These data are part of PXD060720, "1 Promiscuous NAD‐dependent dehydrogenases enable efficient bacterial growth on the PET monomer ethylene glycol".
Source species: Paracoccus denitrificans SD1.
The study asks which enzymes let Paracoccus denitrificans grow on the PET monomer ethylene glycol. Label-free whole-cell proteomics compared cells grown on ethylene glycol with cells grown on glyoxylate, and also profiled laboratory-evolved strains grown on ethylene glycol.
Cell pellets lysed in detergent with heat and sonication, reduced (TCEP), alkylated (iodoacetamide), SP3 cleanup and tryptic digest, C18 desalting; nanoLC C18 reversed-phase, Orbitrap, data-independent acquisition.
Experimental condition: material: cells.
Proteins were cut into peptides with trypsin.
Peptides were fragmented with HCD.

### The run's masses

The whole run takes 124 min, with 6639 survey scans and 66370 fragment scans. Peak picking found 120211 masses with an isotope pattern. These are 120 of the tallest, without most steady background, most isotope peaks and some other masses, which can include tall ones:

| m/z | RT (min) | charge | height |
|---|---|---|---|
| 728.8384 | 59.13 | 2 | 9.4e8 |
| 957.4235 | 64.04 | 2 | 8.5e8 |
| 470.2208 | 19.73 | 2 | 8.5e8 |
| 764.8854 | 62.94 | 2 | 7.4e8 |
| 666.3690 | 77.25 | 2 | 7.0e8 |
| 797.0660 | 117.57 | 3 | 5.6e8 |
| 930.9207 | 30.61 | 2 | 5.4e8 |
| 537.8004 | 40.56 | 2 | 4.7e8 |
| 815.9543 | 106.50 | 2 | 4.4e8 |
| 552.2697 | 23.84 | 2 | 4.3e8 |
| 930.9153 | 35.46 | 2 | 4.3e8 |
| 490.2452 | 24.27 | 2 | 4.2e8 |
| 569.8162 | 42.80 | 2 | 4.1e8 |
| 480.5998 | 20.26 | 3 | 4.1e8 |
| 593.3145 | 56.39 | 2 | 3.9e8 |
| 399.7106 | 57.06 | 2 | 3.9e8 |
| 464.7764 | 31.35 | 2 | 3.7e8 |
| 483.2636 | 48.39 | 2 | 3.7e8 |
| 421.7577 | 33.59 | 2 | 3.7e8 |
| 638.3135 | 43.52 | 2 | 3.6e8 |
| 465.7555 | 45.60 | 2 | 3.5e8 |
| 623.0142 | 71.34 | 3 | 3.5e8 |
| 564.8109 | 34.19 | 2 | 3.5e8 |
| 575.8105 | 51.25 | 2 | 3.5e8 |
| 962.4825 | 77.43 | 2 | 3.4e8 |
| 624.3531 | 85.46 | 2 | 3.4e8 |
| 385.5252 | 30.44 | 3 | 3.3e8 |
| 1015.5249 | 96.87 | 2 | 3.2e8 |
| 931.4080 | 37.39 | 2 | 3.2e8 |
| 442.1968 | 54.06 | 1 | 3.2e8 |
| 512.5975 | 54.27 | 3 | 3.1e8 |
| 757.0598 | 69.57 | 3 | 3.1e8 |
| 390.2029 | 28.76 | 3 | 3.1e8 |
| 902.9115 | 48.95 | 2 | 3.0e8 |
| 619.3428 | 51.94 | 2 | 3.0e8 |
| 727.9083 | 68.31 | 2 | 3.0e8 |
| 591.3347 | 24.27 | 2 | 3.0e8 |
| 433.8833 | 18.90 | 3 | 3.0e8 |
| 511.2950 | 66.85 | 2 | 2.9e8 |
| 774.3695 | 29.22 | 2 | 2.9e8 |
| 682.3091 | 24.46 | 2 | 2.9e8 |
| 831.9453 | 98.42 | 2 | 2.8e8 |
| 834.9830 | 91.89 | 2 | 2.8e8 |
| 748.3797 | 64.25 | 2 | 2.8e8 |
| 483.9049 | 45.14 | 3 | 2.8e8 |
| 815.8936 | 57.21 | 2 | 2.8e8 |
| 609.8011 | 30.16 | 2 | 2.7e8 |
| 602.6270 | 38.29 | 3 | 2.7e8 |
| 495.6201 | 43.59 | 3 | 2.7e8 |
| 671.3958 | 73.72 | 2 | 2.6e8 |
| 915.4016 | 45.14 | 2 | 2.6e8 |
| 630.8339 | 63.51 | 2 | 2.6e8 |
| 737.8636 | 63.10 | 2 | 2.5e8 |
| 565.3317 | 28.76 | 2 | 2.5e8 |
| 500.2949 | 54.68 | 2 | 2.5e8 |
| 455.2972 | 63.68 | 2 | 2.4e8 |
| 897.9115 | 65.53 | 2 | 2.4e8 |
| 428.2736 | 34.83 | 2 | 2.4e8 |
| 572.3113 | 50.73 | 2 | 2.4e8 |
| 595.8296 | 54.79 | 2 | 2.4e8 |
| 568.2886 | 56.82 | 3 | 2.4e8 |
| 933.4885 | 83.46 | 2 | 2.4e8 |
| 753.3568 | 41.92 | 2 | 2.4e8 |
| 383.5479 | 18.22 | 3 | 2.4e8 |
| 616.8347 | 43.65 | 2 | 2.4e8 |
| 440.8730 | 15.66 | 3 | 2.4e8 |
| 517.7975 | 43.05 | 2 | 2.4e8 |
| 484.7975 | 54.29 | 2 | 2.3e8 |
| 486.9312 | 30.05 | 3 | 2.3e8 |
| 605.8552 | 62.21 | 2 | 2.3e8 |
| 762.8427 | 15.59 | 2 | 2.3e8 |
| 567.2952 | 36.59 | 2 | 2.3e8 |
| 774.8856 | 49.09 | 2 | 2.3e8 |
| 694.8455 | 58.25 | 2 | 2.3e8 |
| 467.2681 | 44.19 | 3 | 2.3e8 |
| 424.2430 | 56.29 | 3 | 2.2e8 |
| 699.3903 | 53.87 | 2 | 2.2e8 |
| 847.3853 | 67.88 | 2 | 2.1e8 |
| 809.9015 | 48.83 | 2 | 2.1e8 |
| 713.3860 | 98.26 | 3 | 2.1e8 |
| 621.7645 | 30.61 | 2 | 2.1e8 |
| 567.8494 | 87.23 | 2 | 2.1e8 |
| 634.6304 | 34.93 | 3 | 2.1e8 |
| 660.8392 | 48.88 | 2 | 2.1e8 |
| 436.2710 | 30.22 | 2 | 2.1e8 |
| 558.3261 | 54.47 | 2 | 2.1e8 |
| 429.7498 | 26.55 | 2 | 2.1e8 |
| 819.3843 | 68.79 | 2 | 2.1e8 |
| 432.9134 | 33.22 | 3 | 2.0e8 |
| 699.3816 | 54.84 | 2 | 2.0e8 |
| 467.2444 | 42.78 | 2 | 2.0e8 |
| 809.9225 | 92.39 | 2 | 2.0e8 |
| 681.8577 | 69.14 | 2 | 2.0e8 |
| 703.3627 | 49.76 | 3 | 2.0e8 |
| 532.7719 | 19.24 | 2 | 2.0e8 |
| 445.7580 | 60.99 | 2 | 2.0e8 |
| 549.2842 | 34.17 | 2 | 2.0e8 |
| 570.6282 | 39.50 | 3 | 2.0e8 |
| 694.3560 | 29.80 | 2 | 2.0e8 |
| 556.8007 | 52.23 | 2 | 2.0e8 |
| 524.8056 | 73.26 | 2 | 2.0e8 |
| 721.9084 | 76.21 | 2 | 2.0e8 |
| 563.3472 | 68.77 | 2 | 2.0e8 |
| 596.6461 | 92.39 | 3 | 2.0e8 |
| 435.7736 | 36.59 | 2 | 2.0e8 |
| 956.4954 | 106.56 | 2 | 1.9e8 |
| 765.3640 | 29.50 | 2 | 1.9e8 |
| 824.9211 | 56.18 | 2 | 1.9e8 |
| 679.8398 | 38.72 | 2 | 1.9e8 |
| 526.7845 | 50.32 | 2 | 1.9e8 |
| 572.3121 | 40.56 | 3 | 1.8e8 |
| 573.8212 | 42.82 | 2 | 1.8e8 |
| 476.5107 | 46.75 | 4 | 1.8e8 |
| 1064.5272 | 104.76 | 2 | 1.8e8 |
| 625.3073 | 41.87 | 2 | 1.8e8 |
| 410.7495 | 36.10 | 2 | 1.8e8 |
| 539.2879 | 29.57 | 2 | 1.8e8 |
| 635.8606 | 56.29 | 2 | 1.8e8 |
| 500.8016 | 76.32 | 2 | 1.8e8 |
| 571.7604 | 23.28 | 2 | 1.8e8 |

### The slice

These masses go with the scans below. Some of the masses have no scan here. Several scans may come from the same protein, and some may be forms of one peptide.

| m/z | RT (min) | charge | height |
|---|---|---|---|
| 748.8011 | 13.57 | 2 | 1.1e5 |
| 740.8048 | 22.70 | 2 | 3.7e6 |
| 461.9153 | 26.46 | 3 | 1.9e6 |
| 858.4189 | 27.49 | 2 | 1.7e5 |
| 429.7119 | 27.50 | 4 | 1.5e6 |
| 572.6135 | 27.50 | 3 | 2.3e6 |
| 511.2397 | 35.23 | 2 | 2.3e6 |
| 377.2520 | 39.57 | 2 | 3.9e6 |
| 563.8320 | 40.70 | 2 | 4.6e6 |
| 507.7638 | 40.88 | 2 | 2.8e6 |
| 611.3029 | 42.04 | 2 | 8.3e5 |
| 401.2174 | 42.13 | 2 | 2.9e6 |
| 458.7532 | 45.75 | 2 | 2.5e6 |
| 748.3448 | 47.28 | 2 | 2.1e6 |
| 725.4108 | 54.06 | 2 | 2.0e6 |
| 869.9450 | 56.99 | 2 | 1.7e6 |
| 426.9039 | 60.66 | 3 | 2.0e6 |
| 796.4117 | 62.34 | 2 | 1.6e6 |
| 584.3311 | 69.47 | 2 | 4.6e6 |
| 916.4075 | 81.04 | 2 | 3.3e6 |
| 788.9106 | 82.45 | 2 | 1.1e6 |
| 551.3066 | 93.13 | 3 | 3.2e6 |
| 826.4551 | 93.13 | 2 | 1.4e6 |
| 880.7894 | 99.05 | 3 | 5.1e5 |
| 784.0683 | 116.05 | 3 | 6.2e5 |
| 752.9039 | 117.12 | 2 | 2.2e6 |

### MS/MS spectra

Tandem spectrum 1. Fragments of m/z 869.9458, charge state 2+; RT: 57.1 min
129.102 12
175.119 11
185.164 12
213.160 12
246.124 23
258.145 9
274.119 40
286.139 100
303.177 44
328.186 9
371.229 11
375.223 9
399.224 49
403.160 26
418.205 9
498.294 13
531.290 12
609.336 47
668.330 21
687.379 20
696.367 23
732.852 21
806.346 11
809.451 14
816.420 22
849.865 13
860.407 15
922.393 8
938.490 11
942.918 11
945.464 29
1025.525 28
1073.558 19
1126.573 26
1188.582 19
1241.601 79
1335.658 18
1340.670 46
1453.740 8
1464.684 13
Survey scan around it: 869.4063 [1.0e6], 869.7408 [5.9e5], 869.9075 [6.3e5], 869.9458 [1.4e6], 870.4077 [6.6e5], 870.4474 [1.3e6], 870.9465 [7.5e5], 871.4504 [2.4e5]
Proposed peptides: {"ADVLVDTSELSPHDLK": "99%"}
Source protein: Nucleotide-binding protein Pden_2850 (Pden_2850, A1B5Z0)
Fragment assignments:
129.102	y1-H2O
185.164	internal VL-CO
213.160	internal VL
258.145	a3
286.139	b3
328.186	internal DVL
371.229	a4
375.223	y3
399.224	b4
498.294	b5
609.336	y5
696.367	y6
809.451	y7
938.490	y8
1025.525	y9
1126.573	y10
1241.601	y11
1340.670	y12
1453.740	y13
Likely co-fragmented peptide: SWEFDKEEGVLDAGR, charge 2, m/z 869.41; its peaks: y1 175.119, b2 274.119, y3 303.177, b3 403.160, y4 418.205, y5 531.290, y7 687.379, y8 816.420, b7 922.393, y9 945.464, y10 1073.558, y11 1188.582, y12 1335.658

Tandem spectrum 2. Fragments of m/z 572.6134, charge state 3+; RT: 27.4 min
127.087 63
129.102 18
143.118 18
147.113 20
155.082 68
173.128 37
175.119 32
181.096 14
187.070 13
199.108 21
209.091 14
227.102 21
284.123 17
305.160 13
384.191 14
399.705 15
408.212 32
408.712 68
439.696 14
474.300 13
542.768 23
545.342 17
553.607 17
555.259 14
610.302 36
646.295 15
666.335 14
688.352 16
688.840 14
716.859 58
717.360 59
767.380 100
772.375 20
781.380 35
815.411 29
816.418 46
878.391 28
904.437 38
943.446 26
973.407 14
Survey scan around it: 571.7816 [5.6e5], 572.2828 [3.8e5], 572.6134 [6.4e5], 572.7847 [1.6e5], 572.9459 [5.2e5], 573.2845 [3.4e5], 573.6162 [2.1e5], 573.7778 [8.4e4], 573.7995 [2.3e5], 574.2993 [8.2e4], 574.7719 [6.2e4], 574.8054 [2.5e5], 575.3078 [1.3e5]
Proposed peptides: {"GPEGGVAMLHPEHAGTR": "90%"}
Source protein: Acylneuraminate cytidylyltransferase (Pden_0087, A1AY60)
Fragment assignments:
127.087	a2
155.082	b2
175.119	y1
187.070	internal EG
199.108	internal PE-CO
209.091	internal PE-H2O
227.102	internal PE
284.123	b3
384.191	y7++
553.607	y16+++
610.302	y11++
688.352	y13++
716.859	y14++
717.360	y14++ iso1
767.380	y7
772.375	y15-H2O++
781.380	y15++
904.437	y8

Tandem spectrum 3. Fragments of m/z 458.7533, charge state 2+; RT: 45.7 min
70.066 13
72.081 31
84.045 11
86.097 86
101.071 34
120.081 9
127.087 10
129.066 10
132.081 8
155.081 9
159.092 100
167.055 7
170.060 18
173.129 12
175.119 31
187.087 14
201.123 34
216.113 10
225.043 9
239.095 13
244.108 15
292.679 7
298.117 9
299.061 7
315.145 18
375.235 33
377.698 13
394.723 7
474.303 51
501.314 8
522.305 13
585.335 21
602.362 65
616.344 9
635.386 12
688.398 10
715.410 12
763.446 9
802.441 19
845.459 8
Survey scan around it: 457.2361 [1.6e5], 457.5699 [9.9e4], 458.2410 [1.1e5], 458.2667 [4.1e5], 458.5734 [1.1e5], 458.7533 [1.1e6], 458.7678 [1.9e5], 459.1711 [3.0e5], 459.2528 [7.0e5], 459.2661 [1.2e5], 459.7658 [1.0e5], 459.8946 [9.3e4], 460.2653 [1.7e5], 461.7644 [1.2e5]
Proposed peptides: {"AGWQVSIR": "99%"}
Source protein: Nucleotide-binding protein Pden_2850 (Pden_2850, A1B5Z0)
Fragment assignments:
72.081	immonium V
84.045	immonium Q-NH3
86.097	immonium L/I
101.071	a2
129.066	b2
159.092	immonium W
173.129	internal SI-CO
175.119	y1
201.123	internal SI
216.113	internal GW-CO
244.108	internal GW
292.679	y5-H2O++
315.145	b3
375.235	y3
394.723	y6++
474.303	y4
585.335	y5-NH3
602.362	y5
845.459	y7

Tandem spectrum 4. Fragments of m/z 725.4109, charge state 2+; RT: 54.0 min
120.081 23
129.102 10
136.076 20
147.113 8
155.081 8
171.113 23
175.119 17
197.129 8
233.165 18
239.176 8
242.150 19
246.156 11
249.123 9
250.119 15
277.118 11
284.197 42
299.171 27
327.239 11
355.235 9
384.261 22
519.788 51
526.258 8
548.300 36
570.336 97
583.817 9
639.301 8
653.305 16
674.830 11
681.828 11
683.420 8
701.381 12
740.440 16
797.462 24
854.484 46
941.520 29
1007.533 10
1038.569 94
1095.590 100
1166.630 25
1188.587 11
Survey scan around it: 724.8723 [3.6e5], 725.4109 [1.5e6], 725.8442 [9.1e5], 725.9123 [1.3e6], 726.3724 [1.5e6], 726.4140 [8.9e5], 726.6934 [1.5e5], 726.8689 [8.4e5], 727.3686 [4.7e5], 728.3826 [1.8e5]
Proposed peptides: {"IGLAGPSGGGIPQVAR": "99%"}
Source protein: FAD-binding 9, siderophore-interacting domain protein (Pden_0728, A1AZZ6)
Fragment assignments:
155.081	internal GP
171.113	b2
175.119	y1
242.150	internal GLA
246.156	y2
284.197	b3
299.171	internal QVA
327.239	a4
355.235	b4
519.788	y11++
548.300	y12++
570.336	y5
583.817	y13++
683.420	y6
740.440	y7
797.462	y8
854.484	y9
941.520	y10
1038.569	y11
1095.590	y12
1166.630	y13

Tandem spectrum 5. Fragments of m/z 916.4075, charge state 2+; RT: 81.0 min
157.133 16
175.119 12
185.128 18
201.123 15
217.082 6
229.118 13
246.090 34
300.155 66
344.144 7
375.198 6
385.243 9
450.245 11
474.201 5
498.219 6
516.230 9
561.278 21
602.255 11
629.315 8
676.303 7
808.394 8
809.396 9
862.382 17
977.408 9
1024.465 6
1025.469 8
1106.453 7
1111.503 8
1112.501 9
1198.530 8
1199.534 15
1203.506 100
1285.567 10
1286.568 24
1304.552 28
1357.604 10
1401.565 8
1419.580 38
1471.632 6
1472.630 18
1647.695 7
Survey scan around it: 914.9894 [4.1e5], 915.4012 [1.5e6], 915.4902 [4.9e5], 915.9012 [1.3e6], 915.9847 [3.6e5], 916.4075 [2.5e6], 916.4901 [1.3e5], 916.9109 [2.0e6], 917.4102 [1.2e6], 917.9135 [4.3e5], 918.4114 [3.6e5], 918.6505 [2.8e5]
Proposed peptides: {"ALDIDTPEDWDWAER": "99%"}
Source protein: Acylneuraminate cytidylyltransferase (Pden_0087, A1AY60)
Fragment assignments:
157.133	a2
175.119	y1
185.128	b2
201.123	internal LD-CO
217.082	internal DT
229.118	internal LD
300.155	b3
344.144	internal DID
375.198	y3
561.278	y4
602.255	y9++
629.315	b6
676.303	y5
862.382	y6
977.408	y7
1106.453	y8
1203.506	y9
1304.552	y10
1401.565	y11-H2O
1419.580	y11
1647.695	y13
Likely co-fragmented peptide: MNIDASSSTDSGVDFGAR, charge 2, m/z 915.40; its peaks: b2 246.090, y4 450.245, b4 474.201, y8 808.394, y10 1024.465, y11 1111.503, y12 1198.530, y13 1285.567, y15 1471.632

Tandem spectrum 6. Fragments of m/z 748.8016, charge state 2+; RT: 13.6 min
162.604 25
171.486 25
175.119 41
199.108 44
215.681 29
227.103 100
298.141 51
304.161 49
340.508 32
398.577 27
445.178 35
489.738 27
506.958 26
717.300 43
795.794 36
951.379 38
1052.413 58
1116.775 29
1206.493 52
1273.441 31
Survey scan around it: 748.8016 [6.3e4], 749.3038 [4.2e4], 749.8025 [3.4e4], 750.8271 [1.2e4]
Proposed peptides: {"PEAM[Oxidation]TAMDSQDER": "99%"}
Source protein: Nucleotide-binding protein Pden_2850 (Pden_2850, A1B5Z0)
Fragment assignments:
175.119	y1
199.108	a2
227.103	b2
298.141	b3
304.161	y2
445.178	b4
951.379	y8
1052.413	y9

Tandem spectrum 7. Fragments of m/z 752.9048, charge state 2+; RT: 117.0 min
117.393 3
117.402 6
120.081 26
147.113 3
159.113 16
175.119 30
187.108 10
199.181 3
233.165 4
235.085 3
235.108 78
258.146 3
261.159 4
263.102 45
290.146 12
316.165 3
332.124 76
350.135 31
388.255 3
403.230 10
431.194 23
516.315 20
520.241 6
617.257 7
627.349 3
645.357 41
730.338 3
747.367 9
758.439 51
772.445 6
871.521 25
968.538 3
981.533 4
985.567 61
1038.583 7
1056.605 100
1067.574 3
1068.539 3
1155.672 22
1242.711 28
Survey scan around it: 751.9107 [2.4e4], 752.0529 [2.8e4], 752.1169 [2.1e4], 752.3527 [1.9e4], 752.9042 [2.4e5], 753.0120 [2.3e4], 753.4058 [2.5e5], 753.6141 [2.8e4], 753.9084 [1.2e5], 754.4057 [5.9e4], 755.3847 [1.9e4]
Proposed peptides: {"DFSVANLIELIDR": "99%"}
Source protein: Nucleotide-binding protein Pden_2850 (Pden_2850, A1B5Z0)
Fragment assignments:
120.081	immonium F
159.113	internal SV-CO
175.119	y1
187.108	internal SV
235.108	a2
258.146	internal SVA
263.102	b2
290.146	y2
332.124	b3-H2O
350.135	b3
403.230	y3
431.194	b4-H2O
516.315	y4
520.241	b5
617.257	b6-NH3
627.349	y5-H2O
645.357	y5
730.338	b7-NH3
747.367	b7
758.439	y6
871.521	y7
968.538	y8-NH3
985.567	y8
1056.605	y9
1155.672	y10
1242.711	y11

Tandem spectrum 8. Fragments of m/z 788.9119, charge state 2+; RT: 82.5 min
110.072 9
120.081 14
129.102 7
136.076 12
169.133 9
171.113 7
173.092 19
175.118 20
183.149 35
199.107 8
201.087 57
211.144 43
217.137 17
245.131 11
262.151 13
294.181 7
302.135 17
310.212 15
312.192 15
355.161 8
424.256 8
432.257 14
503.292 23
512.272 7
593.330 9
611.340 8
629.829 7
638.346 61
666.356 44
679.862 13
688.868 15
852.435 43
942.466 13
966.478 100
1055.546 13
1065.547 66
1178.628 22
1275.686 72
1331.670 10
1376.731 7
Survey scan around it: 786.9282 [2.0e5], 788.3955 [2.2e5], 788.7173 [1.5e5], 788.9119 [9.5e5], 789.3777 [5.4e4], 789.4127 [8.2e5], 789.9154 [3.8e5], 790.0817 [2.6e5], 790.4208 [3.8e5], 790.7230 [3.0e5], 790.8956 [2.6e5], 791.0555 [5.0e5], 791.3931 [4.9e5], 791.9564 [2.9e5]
Proposed peptides: {"AETPLVNWYAAVSR": "99%"}
Source protein: Type II toxin-antitoxin system HigB family toxin (Pden_0264, A1AYN4)
Fragment assignments:
136.076	immonium Y
171.113	internal AV
173.092	a2
175.118	y1
183.149	internal PL-CO
199.107	internal TP
201.087	b2
211.144	internal PL
262.151	y2
294.181	internal TPL-H2O
302.135	b3
310.212	internal PLV
312.192	internal TPL
424.256	internal PLVN
432.257	y4
503.292	y5
512.272	b5
593.330	b6-H2O
611.340	b6
629.829	y11-NH3++
638.346	y11++
666.356	y6
679.862	y12-H2O++
688.868	y12++
852.435	y7
966.478	y8
1065.547	y9
1178.628	y10
1275.686	y11
1376.731	y12

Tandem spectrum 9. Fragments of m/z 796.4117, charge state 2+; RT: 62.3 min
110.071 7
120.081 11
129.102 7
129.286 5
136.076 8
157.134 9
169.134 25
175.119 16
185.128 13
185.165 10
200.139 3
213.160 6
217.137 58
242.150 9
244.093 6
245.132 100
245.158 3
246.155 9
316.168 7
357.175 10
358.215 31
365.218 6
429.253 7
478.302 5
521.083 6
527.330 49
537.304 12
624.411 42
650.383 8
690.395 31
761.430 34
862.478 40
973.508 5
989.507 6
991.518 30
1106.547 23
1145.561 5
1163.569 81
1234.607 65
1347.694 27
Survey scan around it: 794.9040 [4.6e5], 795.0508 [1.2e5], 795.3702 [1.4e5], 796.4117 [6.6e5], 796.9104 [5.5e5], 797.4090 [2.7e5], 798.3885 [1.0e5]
Proposed peptides: {"LMLAGDETAYPAIAR": "99%"}
Source protein: FAD-binding 9, siderophore-interacting domain protein (Pden_0728, A1AZZ6)
Fragment assignments:
136.076	immonium Y
157.134	internal LA-CO
175.119	y1
185.128	internal LA
217.137	a2
242.150	internal LAG
244.093	internal AGD
245.132	b2
246.155	y2
316.168	internal MLA
357.175	internal LAGD
358.215	b3
429.253	b4
527.330	y5
690.395	y6
761.430	y7
862.478	y8
973.508	y9-H2O
991.518	y9
1106.547	y10
1145.561	y11-H2O
1163.569	y11
1234.607	y12
1347.694	y13

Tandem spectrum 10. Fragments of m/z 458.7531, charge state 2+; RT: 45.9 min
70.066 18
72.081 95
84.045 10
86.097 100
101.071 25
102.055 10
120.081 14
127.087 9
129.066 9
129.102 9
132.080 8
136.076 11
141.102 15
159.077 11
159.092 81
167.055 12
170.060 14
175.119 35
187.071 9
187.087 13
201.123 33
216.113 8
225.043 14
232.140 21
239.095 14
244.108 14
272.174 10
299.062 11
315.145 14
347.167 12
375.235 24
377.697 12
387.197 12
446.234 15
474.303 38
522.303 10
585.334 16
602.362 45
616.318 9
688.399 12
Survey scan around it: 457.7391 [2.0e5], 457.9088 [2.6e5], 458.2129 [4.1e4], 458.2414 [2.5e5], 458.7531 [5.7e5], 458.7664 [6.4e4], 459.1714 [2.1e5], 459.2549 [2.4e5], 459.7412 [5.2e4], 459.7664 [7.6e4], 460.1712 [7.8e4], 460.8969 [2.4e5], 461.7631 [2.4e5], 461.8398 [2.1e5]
Same precursor as scan 3 and at about the same time. Shared peaks include that scan's b2, b3, y1, y3, y4 and y5.
Proposed peptides: {"AGWQVSIR": "99%"}
Source protein: Nucleotide-binding protein Pden_2850 (Pden_2850, A1B5Z0)
Fragment assignments:
72.081	immonium V
84.045	immonium Q-NH3
86.097	immonium L/I
101.071	a2
129.066	b2
159.092	immonium W
175.119	y1
201.123	internal SI
216.113	internal GW-CO
244.108	internal GW
315.145	b3
375.235	y3
474.303	y4
585.334	y5-NH3
602.362	y5

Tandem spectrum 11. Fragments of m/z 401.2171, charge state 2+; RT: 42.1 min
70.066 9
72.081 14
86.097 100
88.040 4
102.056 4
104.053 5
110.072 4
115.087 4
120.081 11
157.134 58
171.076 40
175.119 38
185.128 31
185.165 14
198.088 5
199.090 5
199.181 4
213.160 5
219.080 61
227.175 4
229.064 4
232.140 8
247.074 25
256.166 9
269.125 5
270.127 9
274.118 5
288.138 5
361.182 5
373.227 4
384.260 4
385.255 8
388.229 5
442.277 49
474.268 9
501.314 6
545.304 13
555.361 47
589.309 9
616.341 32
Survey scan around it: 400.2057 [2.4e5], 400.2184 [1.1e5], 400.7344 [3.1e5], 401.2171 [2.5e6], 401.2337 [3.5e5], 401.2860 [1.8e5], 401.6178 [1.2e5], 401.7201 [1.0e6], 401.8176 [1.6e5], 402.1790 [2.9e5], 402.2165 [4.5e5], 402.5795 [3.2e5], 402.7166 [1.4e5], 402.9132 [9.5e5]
Proposed peptides: {"DMLGPIR": "95%"}
Source protein: Nucleotide-binding protein Pden_2850 (Pden_2850, A1B5Z0)
Fragment assignments:
70.066	immonium P
86.097	immonium L/I
88.040	a1
104.053	immonium M
175.119	y1
219.080	a2
229.064	b2-H2O
247.074	b2
385.255	y3
442.277	y4
555.361	y5

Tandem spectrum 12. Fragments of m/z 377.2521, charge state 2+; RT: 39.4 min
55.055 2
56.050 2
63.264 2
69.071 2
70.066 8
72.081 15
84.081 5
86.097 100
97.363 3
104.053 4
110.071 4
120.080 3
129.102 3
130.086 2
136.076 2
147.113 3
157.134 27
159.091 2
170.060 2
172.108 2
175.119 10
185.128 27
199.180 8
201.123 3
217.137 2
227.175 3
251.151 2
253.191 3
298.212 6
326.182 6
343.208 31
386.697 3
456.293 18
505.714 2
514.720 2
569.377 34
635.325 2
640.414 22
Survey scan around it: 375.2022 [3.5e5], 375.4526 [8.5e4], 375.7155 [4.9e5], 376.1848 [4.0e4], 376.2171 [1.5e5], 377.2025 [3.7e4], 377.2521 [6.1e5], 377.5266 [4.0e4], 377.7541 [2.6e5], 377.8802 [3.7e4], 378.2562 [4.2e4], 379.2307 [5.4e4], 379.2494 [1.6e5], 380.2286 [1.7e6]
Proposed peptides: {"IAIIPAR": "99%"}
Source protein: Acylneuraminate cytidylyltransferase (Pden_0087, A1AY60)
Fragment assignments:
70.066	immonium P
86.097	immonium L/I
157.134	a2
175.119	y1
185.128	b2
199.180	internal II-CO
227.175	internal II
298.212	b3
326.182	y3-NH3
343.208	y3
456.293	y4
569.377	y5
640.414	y6

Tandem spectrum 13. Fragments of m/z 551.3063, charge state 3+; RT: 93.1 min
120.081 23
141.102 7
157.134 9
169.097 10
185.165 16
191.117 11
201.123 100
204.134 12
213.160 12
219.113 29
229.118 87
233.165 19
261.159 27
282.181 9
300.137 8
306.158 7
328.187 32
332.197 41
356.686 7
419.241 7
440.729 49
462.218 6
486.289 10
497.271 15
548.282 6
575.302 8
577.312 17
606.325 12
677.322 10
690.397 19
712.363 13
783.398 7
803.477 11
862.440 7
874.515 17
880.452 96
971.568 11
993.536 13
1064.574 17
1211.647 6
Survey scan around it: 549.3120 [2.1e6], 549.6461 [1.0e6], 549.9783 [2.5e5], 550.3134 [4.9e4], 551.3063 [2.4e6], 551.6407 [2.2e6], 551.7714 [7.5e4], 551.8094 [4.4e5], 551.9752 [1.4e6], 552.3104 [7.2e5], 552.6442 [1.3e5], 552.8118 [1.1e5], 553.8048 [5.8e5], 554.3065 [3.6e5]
Proposed peptides: {"DLVLFALPAHLEEGK": "99%"}
Source protein: Nucleotide-binding protein Pden_2850 (Pden_2850, A1B5Z0)
Fragment assignments:
120.081	immonium F
141.102	internal PA-CO
169.097	internal PA
185.165	internal LV-CO
191.117	internal FA-CO
201.123	a2
204.134	y2
213.160	internal LV
219.113	internal FA
229.118	b2
233.165	internal LF-CO
261.159	internal LF
282.181	internal ALP
328.187	b3
332.197	internal LFA
356.686	y6++
440.729	y8++
462.218	y4
497.271	y9++
548.282	internal PAHLE
575.302	y5
606.325	y11++
677.322	internal PAHLEE
712.363	y6
783.398	y7
862.440	y8-H2O
880.452	y8
993.536	y9
1064.574	y10
1211.647	y11
Likely co-fragmented peptide: MPALIASLMR, charge 2, m/z 551.81; its peaks: b3 300.137, y2 306.158, y3 419.241, y5 577.312, y6 690.397, y7 803.477, y8 874.515, y9 971.568

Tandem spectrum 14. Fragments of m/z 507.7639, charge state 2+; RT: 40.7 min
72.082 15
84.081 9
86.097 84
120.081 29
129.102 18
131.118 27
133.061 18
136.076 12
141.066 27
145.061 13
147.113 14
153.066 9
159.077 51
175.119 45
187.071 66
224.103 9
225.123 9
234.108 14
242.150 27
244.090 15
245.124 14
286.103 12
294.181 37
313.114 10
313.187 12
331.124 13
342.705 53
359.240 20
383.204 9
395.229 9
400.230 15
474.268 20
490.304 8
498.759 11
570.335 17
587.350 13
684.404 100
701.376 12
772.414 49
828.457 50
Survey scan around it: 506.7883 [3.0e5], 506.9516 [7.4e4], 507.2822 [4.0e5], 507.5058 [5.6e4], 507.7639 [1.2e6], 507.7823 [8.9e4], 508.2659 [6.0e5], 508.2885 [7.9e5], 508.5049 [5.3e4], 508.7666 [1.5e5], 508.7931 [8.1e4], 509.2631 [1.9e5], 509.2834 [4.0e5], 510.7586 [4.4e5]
Proposed peptides: {"GEGSPLDAIR": "99%"}
Source protein: Nucleotide-binding protein Pden_2850 (Pden_2850, A1B5Z0)
Fragment assignments:
86.097	immonium L/I
145.061	internal GS
159.077	a2
175.119	y1
187.071	b2
244.090	b3
294.181	y5++
313.114	b4-H2O
331.124	b4
342.705	y6++
359.240	y3
474.268	y4
498.759	p-H2O++
587.350	y5
684.404	y6
828.457	y8
Likely co-fragmented peptide: LQAMGLPGAR, charge 2, m/z 507.28; its peaks: b2 242.150, b3 313.187, y4 400.230, y6 570.335, y7 701.376, y8 772.414

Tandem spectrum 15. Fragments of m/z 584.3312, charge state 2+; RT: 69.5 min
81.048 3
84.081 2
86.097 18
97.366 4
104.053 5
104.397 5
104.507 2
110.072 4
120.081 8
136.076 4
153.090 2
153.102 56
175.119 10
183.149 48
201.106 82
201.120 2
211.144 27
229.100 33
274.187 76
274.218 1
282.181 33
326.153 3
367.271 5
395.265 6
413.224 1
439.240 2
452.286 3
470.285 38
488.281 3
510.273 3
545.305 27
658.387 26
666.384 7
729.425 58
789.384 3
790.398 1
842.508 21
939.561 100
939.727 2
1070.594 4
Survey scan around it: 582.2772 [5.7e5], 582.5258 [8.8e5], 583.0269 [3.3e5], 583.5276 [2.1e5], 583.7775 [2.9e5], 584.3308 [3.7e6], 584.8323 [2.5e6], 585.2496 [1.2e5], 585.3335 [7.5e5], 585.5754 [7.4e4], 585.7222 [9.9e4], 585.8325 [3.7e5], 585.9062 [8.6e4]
Proposed peptides: {"PMPLALGVDVR": "99%"}
Source protein: Nucleotide-binding protein Pden_2850 (Pden_2850, A1B5Z0)
Fragment assignments:
86.097	immonium L/I
104.053	immonium M
175.119	y1
183.149	internal PL-CO
201.106	a2
211.144	internal PL
229.100	b2
274.187	y2
282.181	internal PLA
326.153	b3
395.265	internal PLAL
413.224	internal MPLA
439.240	b4
452.286	internal PLALG
470.285	y9++
488.281	y4
510.273	b5
545.305	y5
658.387	y6
729.425	y7
842.508	y8
939.561	y9
1070.594	y10

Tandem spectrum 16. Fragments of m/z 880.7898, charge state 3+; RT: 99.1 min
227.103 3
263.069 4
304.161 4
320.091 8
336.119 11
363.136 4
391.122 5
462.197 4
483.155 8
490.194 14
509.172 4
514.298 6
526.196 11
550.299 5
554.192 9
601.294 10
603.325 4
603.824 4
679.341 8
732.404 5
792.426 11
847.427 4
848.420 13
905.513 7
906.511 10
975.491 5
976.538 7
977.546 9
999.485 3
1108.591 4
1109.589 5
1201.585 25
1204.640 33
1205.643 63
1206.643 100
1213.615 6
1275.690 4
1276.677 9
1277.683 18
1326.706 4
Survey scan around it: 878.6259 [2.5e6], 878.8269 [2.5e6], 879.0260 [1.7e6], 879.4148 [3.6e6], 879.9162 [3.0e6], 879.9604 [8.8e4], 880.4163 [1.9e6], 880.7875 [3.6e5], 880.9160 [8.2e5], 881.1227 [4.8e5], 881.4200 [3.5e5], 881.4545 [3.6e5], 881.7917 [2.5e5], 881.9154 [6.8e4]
Proposed peptides: {"ITPLPEFQSEALLPEQDFAPIER": "90%"}
Source protein: FAD-binding 9, siderophore-interacting domain protein (Pden_0728, A1AZZ6)
Fragment assignments:
304.161	y2
514.298	y4
601.294	y10++
732.404	y6
847.427	y7
975.491	y8
1201.585	y10
1213.615	b11
1326.706	b12
Likely co-fragmented peptide: YGDM[Oxidation]APMAIIEFVER, charge 2, m/z 879.41; its peaks: b3 336.119, b4 483.155, y4 550.299, b5 554.192, y5 679.341, y6 792.426, y7 905.513, y10 1204.640

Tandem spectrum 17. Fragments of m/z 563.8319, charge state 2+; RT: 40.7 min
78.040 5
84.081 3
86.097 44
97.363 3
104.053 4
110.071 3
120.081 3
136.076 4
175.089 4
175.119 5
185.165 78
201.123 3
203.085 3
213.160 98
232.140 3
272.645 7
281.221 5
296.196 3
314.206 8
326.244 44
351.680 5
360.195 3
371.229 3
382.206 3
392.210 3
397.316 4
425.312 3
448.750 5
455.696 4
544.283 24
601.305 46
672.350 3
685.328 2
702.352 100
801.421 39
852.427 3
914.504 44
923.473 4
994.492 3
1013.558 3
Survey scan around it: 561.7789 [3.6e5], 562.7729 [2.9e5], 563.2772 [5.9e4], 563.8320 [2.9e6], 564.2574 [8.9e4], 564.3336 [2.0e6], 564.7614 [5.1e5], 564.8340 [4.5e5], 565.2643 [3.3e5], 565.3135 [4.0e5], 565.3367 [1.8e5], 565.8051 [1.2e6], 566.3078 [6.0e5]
Proposed peptides: {"LVLVTGPSGAGR": "99%"}
Source protein: Nucleotide-binding protein Pden_2850 (Pden_2850, A1B5Z0)
Fragment assignments:
86.097	immonium L/I
175.119	y1
185.165	a2
201.123	internal VT
213.160	b2
232.140	y2
272.645	y6++
296.196	internal LVT-H2O
314.206	internal LVT
326.244	b3
351.680	y8++
360.195	y4
371.229	internal LVTG
392.210	y9-H2O++
397.316	a4
425.312	b4
448.750	y10-H2O++
544.283	y6
601.305	y7
685.328	y8-NH3
702.352	y8
801.421	y9
914.504	y10

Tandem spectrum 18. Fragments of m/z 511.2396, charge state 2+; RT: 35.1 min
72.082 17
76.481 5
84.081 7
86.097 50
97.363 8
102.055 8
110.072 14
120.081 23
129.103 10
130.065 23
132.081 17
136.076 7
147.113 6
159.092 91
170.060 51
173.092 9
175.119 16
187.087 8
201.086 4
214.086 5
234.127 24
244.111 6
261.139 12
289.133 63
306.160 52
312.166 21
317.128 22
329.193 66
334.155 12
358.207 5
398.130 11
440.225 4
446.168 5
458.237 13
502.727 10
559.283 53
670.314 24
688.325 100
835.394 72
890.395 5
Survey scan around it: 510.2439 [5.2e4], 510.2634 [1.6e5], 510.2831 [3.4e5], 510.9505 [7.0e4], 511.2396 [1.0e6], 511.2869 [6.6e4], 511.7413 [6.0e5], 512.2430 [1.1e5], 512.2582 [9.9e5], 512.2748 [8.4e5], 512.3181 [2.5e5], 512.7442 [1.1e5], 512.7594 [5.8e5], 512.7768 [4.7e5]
Proposed peptides: {"WFETEPGR": "99%"}
Source protein: Nucleotide-binding protein Pden_2850 (Pden_2850, A1B5Z0)
Fragment assignments:
102.055	immonium E
120.081	immonium F
159.092	immonium W
175.119	y1
306.160	a2
312.166	y3-NH3
329.193	y3
334.155	b2
440.225	y4-H2O
458.237	y4
502.727	p-NH3++
559.283	y5
670.314	y6-H2O
688.325	y6
835.394	y7

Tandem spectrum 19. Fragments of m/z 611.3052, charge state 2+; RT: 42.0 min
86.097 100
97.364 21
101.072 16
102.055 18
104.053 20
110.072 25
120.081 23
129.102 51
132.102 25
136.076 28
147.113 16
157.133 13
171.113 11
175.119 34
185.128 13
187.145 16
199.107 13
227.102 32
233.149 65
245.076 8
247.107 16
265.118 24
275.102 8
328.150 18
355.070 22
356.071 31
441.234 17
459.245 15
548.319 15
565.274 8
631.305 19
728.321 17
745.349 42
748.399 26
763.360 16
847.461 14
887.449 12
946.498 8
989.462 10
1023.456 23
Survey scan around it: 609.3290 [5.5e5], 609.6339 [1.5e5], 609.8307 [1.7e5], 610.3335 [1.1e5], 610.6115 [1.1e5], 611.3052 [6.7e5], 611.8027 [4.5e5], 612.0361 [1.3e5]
Proposed peptides: {"EYDKINPETI": "65%"}
Source protein: Type II toxin-antitoxin system HigB family toxin (Pden_0264, A1AYN4), if the peptide is right
Fragment assignments:
86.097	immonium L/I
102.055	a1
132.102	y1
136.076	immonium Y
199.107	internal PE-CO
227.102	internal PE
233.149	y2
265.118	a2
275.102	b2-H2O
328.150	internal PET
441.234	y4-H2O
459.245	y4
631.305	b5-H2O
745.349	b6-H2O
763.360	b6
989.462	b8

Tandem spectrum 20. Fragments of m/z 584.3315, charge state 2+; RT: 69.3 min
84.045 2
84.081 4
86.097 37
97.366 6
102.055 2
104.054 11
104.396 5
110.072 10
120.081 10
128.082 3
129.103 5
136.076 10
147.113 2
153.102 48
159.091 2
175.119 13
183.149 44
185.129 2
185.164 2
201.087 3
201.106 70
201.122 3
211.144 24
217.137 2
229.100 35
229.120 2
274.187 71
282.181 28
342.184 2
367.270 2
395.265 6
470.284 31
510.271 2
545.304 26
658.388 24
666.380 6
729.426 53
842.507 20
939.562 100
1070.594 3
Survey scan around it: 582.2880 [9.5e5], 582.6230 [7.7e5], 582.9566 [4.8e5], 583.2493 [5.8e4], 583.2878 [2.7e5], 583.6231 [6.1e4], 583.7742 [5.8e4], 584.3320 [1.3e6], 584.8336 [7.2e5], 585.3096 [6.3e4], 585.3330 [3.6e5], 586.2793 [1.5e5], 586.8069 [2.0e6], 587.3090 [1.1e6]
The same precursor as scan 15 and at about the same time. Recurring here: scan 15's y2, y5, y6, y7, y8, y9, y9++ and y10.
Proposed peptides: {"PMPLALGVDVR": "99%"}
Source protein: Nucleotide-binding protein Pden_2850 (Pden_2850, A1B5Z0)
Fragment assignments:
86.097	immonium L/I
104.054	immonium M
175.119	y1
183.149	internal PL-CO
185.129	internal LA
201.106	a2
211.144	internal PL
229.100	b2
274.187	y2
282.181	internal PLA
342.184	internal MPL
395.265	internal PLAL
470.284	y9++
510.271	b5
545.304	y5
658.388	y6
729.426	y7
842.507	y8
939.562	y9
1070.594	y10

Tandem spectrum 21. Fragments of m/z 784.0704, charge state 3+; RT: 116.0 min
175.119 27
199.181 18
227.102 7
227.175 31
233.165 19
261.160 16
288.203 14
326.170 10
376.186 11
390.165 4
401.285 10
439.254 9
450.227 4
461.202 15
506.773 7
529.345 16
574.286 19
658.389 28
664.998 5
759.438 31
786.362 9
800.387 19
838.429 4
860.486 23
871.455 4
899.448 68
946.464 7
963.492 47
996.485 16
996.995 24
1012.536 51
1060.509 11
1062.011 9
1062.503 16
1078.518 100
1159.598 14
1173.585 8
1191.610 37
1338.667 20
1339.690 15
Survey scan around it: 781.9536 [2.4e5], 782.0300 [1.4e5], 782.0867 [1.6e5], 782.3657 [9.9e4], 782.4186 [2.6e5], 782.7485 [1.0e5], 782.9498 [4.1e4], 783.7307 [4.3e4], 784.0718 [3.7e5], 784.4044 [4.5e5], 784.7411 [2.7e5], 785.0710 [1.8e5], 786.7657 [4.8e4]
Proposed peptides: {"LPEYAPEVLFLDCTTEQLLR": "90%"}
Source protein: Nucleotide-binding protein Pden_2850 (Pden_2850, A1B5Z0)
Fragment assignments:
175.119	y1
199.181	internal LL-CO
227.102	internal PE
227.175	internal LL
233.165	internal LF-CO
261.160	internal LF
288.203	y2
326.170	internal PEV
376.186	internal FLD
390.165	internal PEY
401.285	y3
439.254	internal PEVL
461.202	internal PEYA
529.345	y4
574.286	b5
658.389	y5
759.438	y6
800.387	b7
860.486	y7
871.455	a8
899.448	b8
946.464	y8-NH3
963.492	y8
996.995	y17-H2O++
1012.536	b9
1060.509	y9-H2O
1062.011	y18-NH3++
1078.518	y9
1159.598	b10
1173.585	y10-H2O
1191.610	y10
1338.667	y11

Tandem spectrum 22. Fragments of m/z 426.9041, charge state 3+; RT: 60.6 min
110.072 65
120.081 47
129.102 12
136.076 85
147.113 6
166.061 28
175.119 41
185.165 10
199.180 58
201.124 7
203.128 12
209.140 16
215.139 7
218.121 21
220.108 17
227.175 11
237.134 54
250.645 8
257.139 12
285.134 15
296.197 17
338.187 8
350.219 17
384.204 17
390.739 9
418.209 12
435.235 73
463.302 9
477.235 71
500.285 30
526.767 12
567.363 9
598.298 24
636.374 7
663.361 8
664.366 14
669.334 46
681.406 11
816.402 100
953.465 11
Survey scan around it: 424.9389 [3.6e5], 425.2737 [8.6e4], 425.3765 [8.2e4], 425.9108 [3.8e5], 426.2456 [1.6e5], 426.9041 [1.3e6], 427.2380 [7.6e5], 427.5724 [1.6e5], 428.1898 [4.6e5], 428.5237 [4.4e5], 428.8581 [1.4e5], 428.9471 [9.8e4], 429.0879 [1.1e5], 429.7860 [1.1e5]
Proposed peptides: {"LIVHFAYPYR": "99%"}
Source protein: Type II toxin-antitoxin system HigB family toxin (Pden_0264, A1AYN4)
Fragment assignments:
110.072	immonium H
120.081	immonium F
136.076	immonium Y
175.119	y1
199.180	a2
209.140	internal VH-CO
218.121	y3++
227.175	b2
237.134	internal VH
257.139	internal HF-CO
285.134	internal HF
338.187	y2
350.219	internal IVH
384.204	internal VHF
418.209	y3-NH3
435.235	y3
463.302	b4
477.235	y7++
526.767	y8++
598.298	y4
669.334	y5
681.406	b6
816.402	y6
953.465	y7

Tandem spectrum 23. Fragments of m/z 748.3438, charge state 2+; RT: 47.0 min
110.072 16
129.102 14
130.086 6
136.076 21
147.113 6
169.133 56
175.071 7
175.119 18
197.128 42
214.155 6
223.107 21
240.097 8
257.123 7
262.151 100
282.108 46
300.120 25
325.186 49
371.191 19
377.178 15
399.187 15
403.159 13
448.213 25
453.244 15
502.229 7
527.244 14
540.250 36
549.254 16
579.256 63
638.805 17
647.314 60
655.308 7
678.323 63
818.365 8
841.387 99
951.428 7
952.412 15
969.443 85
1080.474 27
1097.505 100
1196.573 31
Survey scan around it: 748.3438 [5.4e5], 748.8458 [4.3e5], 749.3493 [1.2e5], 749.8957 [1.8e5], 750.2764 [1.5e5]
Proposed peptides: {"DSPVQQYVMADSR": "99%"}
Source protein: Nucleotide-binding protein Pden_2850 (Pden_2850, A1B5Z0)
Fragment assignments:
136.076	immonium Y
169.133	internal PV-CO
175.071	a2
175.119	y1
197.128	internal PV
257.123	internal QQ
262.151	y2
282.108	b3-H2O
300.120	b3
325.186	internal PVQ
371.191	a4
377.178	y3
399.187	b4
448.213	y4
453.244	internal PVQQ
527.244	b5
540.250	y9-H2O++
549.254	y9++
579.256	y5
638.805	y11-NH3++
647.314	y11++
655.308	b6
678.323	y6
818.365	b7
841.387	y7
951.428	y8-H2O
952.412	y8-NH3
969.443	y8
1080.474	y9-NH3
1097.505	y9
1196.573	y10

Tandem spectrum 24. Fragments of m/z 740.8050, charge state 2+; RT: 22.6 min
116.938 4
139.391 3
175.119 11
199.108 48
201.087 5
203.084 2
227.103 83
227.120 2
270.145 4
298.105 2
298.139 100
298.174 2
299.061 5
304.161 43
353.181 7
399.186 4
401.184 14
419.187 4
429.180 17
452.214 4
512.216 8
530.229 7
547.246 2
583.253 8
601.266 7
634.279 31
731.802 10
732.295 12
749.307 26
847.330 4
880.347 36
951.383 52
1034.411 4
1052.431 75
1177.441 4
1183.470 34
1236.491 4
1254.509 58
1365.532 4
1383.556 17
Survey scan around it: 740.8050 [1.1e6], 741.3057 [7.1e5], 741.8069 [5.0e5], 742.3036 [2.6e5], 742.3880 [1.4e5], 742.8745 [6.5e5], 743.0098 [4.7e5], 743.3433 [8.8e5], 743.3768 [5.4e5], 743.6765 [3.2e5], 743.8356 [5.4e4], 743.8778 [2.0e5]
Compared with scan 6, this peptide measures about 15.99 Da lighter. Recurring here: that scan's b2, b3, y1, y2, y8 and y9. Moved by the same mass: scan 6's b4 to 429.180.
Proposed peptides: {"PEAMTAMDSQDER": "99%"}
Source protein: Nucleotide-binding protein Pden_2850 (Pden_2850, A1B5Z0)
Fragment assignments:
175.119	y1
199.108	a2
201.087	internal EA
203.084	internal AM
227.103	b2
270.145	a3
298.139	b3
304.161	y2
401.184	a4
419.187	y3
429.180	b4
512.216	b5-H2O
530.229	b5
547.246	y4
583.253	b6-H2O
601.266	b6
634.279	y5
731.802	p-H2O++
749.307	y6
847.330	b8
880.347	y7
951.383	y8
1034.411	y9-H2O
1052.431	y9
1177.441	b11
1183.470	y10
1236.491	y11-H2O
1254.509	y11
1365.532	y12-H2O
1383.556	y12

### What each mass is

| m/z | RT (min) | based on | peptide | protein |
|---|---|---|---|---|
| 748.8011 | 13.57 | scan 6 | PEAM[Oxidation]TAMDSQDER | Pden_2850 |
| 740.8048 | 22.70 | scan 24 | PEAMTAMDSQDER | Pden_2850 |
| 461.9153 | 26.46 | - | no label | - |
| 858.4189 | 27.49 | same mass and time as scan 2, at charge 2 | GPEGGVAMLHPEHAGTR | Acylneuraminate cytidylyltransferase (A1AY60) |
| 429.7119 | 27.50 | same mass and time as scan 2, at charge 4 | GPEGGVAMLHPEHAGTR | Acylneuraminate cytidylyltransferase (A1AY60) |
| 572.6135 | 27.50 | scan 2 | GPEGGVAMLHPEHAGTR | Acylneuraminate cytidylyltransferase (A1AY60) |
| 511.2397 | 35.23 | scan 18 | WFETEPGR | Pden_2850 |
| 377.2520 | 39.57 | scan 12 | IAIIPAR | Acylneuraminate cytidylyltransferase (A1AY60) |
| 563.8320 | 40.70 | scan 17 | LVLVTGPSGAGR | Pden_2850 |
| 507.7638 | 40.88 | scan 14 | GEGSPLDAIR | Pden_2850 |
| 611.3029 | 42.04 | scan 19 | EYDKINPETI (uncertain) | Type II toxin-antitoxin system HigB family toxin (A1AYN4), if the peptide is right |
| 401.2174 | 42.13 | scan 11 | DMLGPIR | Pden_2850 |
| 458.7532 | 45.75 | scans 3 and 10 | AGWQVSIR | Pden_2850 |
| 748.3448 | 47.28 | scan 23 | DSPVQQYVMADSR | Pden_2850 |
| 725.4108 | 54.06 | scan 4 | IGLAGPSGGGIPQVAR | FAD-binding 9, siderophore-interacting domain protein (A1AZZ6) |
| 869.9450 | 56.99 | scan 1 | ADVLVDTSELSPHDLK | Pden_2850 |
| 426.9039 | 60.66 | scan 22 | LIVHFAYPYR | Type II toxin-antitoxin system HigB family toxin (A1AYN4) |
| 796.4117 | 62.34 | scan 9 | LMLAGDETAYPAIAR | FAD-binding 9, siderophore-interacting domain protein (A1AZZ6) |
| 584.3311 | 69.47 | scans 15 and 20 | PMPLALGVDVR | Pden_2850 |
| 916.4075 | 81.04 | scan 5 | ALDIDTPEDWDWAER | Acylneuraminate cytidylyltransferase (A1AY60) |
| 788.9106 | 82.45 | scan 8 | AETPLVNWYAAVSR | Type II toxin-antitoxin system HigB family toxin (A1AYN4) |
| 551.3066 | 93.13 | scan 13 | DLVLFALPAHLEEGK | Pden_2850 |
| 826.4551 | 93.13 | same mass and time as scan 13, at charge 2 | DLVLFALPAHLEEGK | Pden_2850 |
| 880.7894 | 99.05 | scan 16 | ITPLPEFQSEALLPEQDFAPIER | FAD-binding 9, siderophore-interacting domain protein (A1AZZ6) |
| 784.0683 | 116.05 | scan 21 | LPEYAPEVLFLDCTTEQLLR | Pden_2850 |
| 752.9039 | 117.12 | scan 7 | DFSVANLIELIDR | Pden_2850 |

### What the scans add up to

- Scans 1, 3, 6, 7, 10, 11, 13, 14, 15, 17, 18, 20, 21, 23 and 24: 12 peptides of Nucleotide-binding protein Pden_2850 (Pden_2850, A1B5Z0). These scans cover residues 2-14, 18-29, 62-72, 75-87, 91-110, 123-132, 136-142, 145-160, 166-173, 217-229, 239-253 and 283-290 of its 319 residues.
- Scans 2, 5 and 12: 3 peptides of Acylneuraminate cytidylyltransferase (Pden_0087, A1AY60). These scans cover residues 3-9, 150-166 and 209-223 of its 236 residues.
- Scans 4, 9 and 16: 3 peptides of FAD-binding 9, siderophore-interacting domain protein (Pden_0728, A1AZZ6). These scans cover residues 3-25 and 223-253 of its 345 residues.
- Scans 8 and 22: 2 peptides of Type II toxin-antitoxin system HigB family toxin (Pden_0264, A1AYN4). These scans cover residues 19-32 and 68-77 of its 98 residues. Scan 19 may belong here too.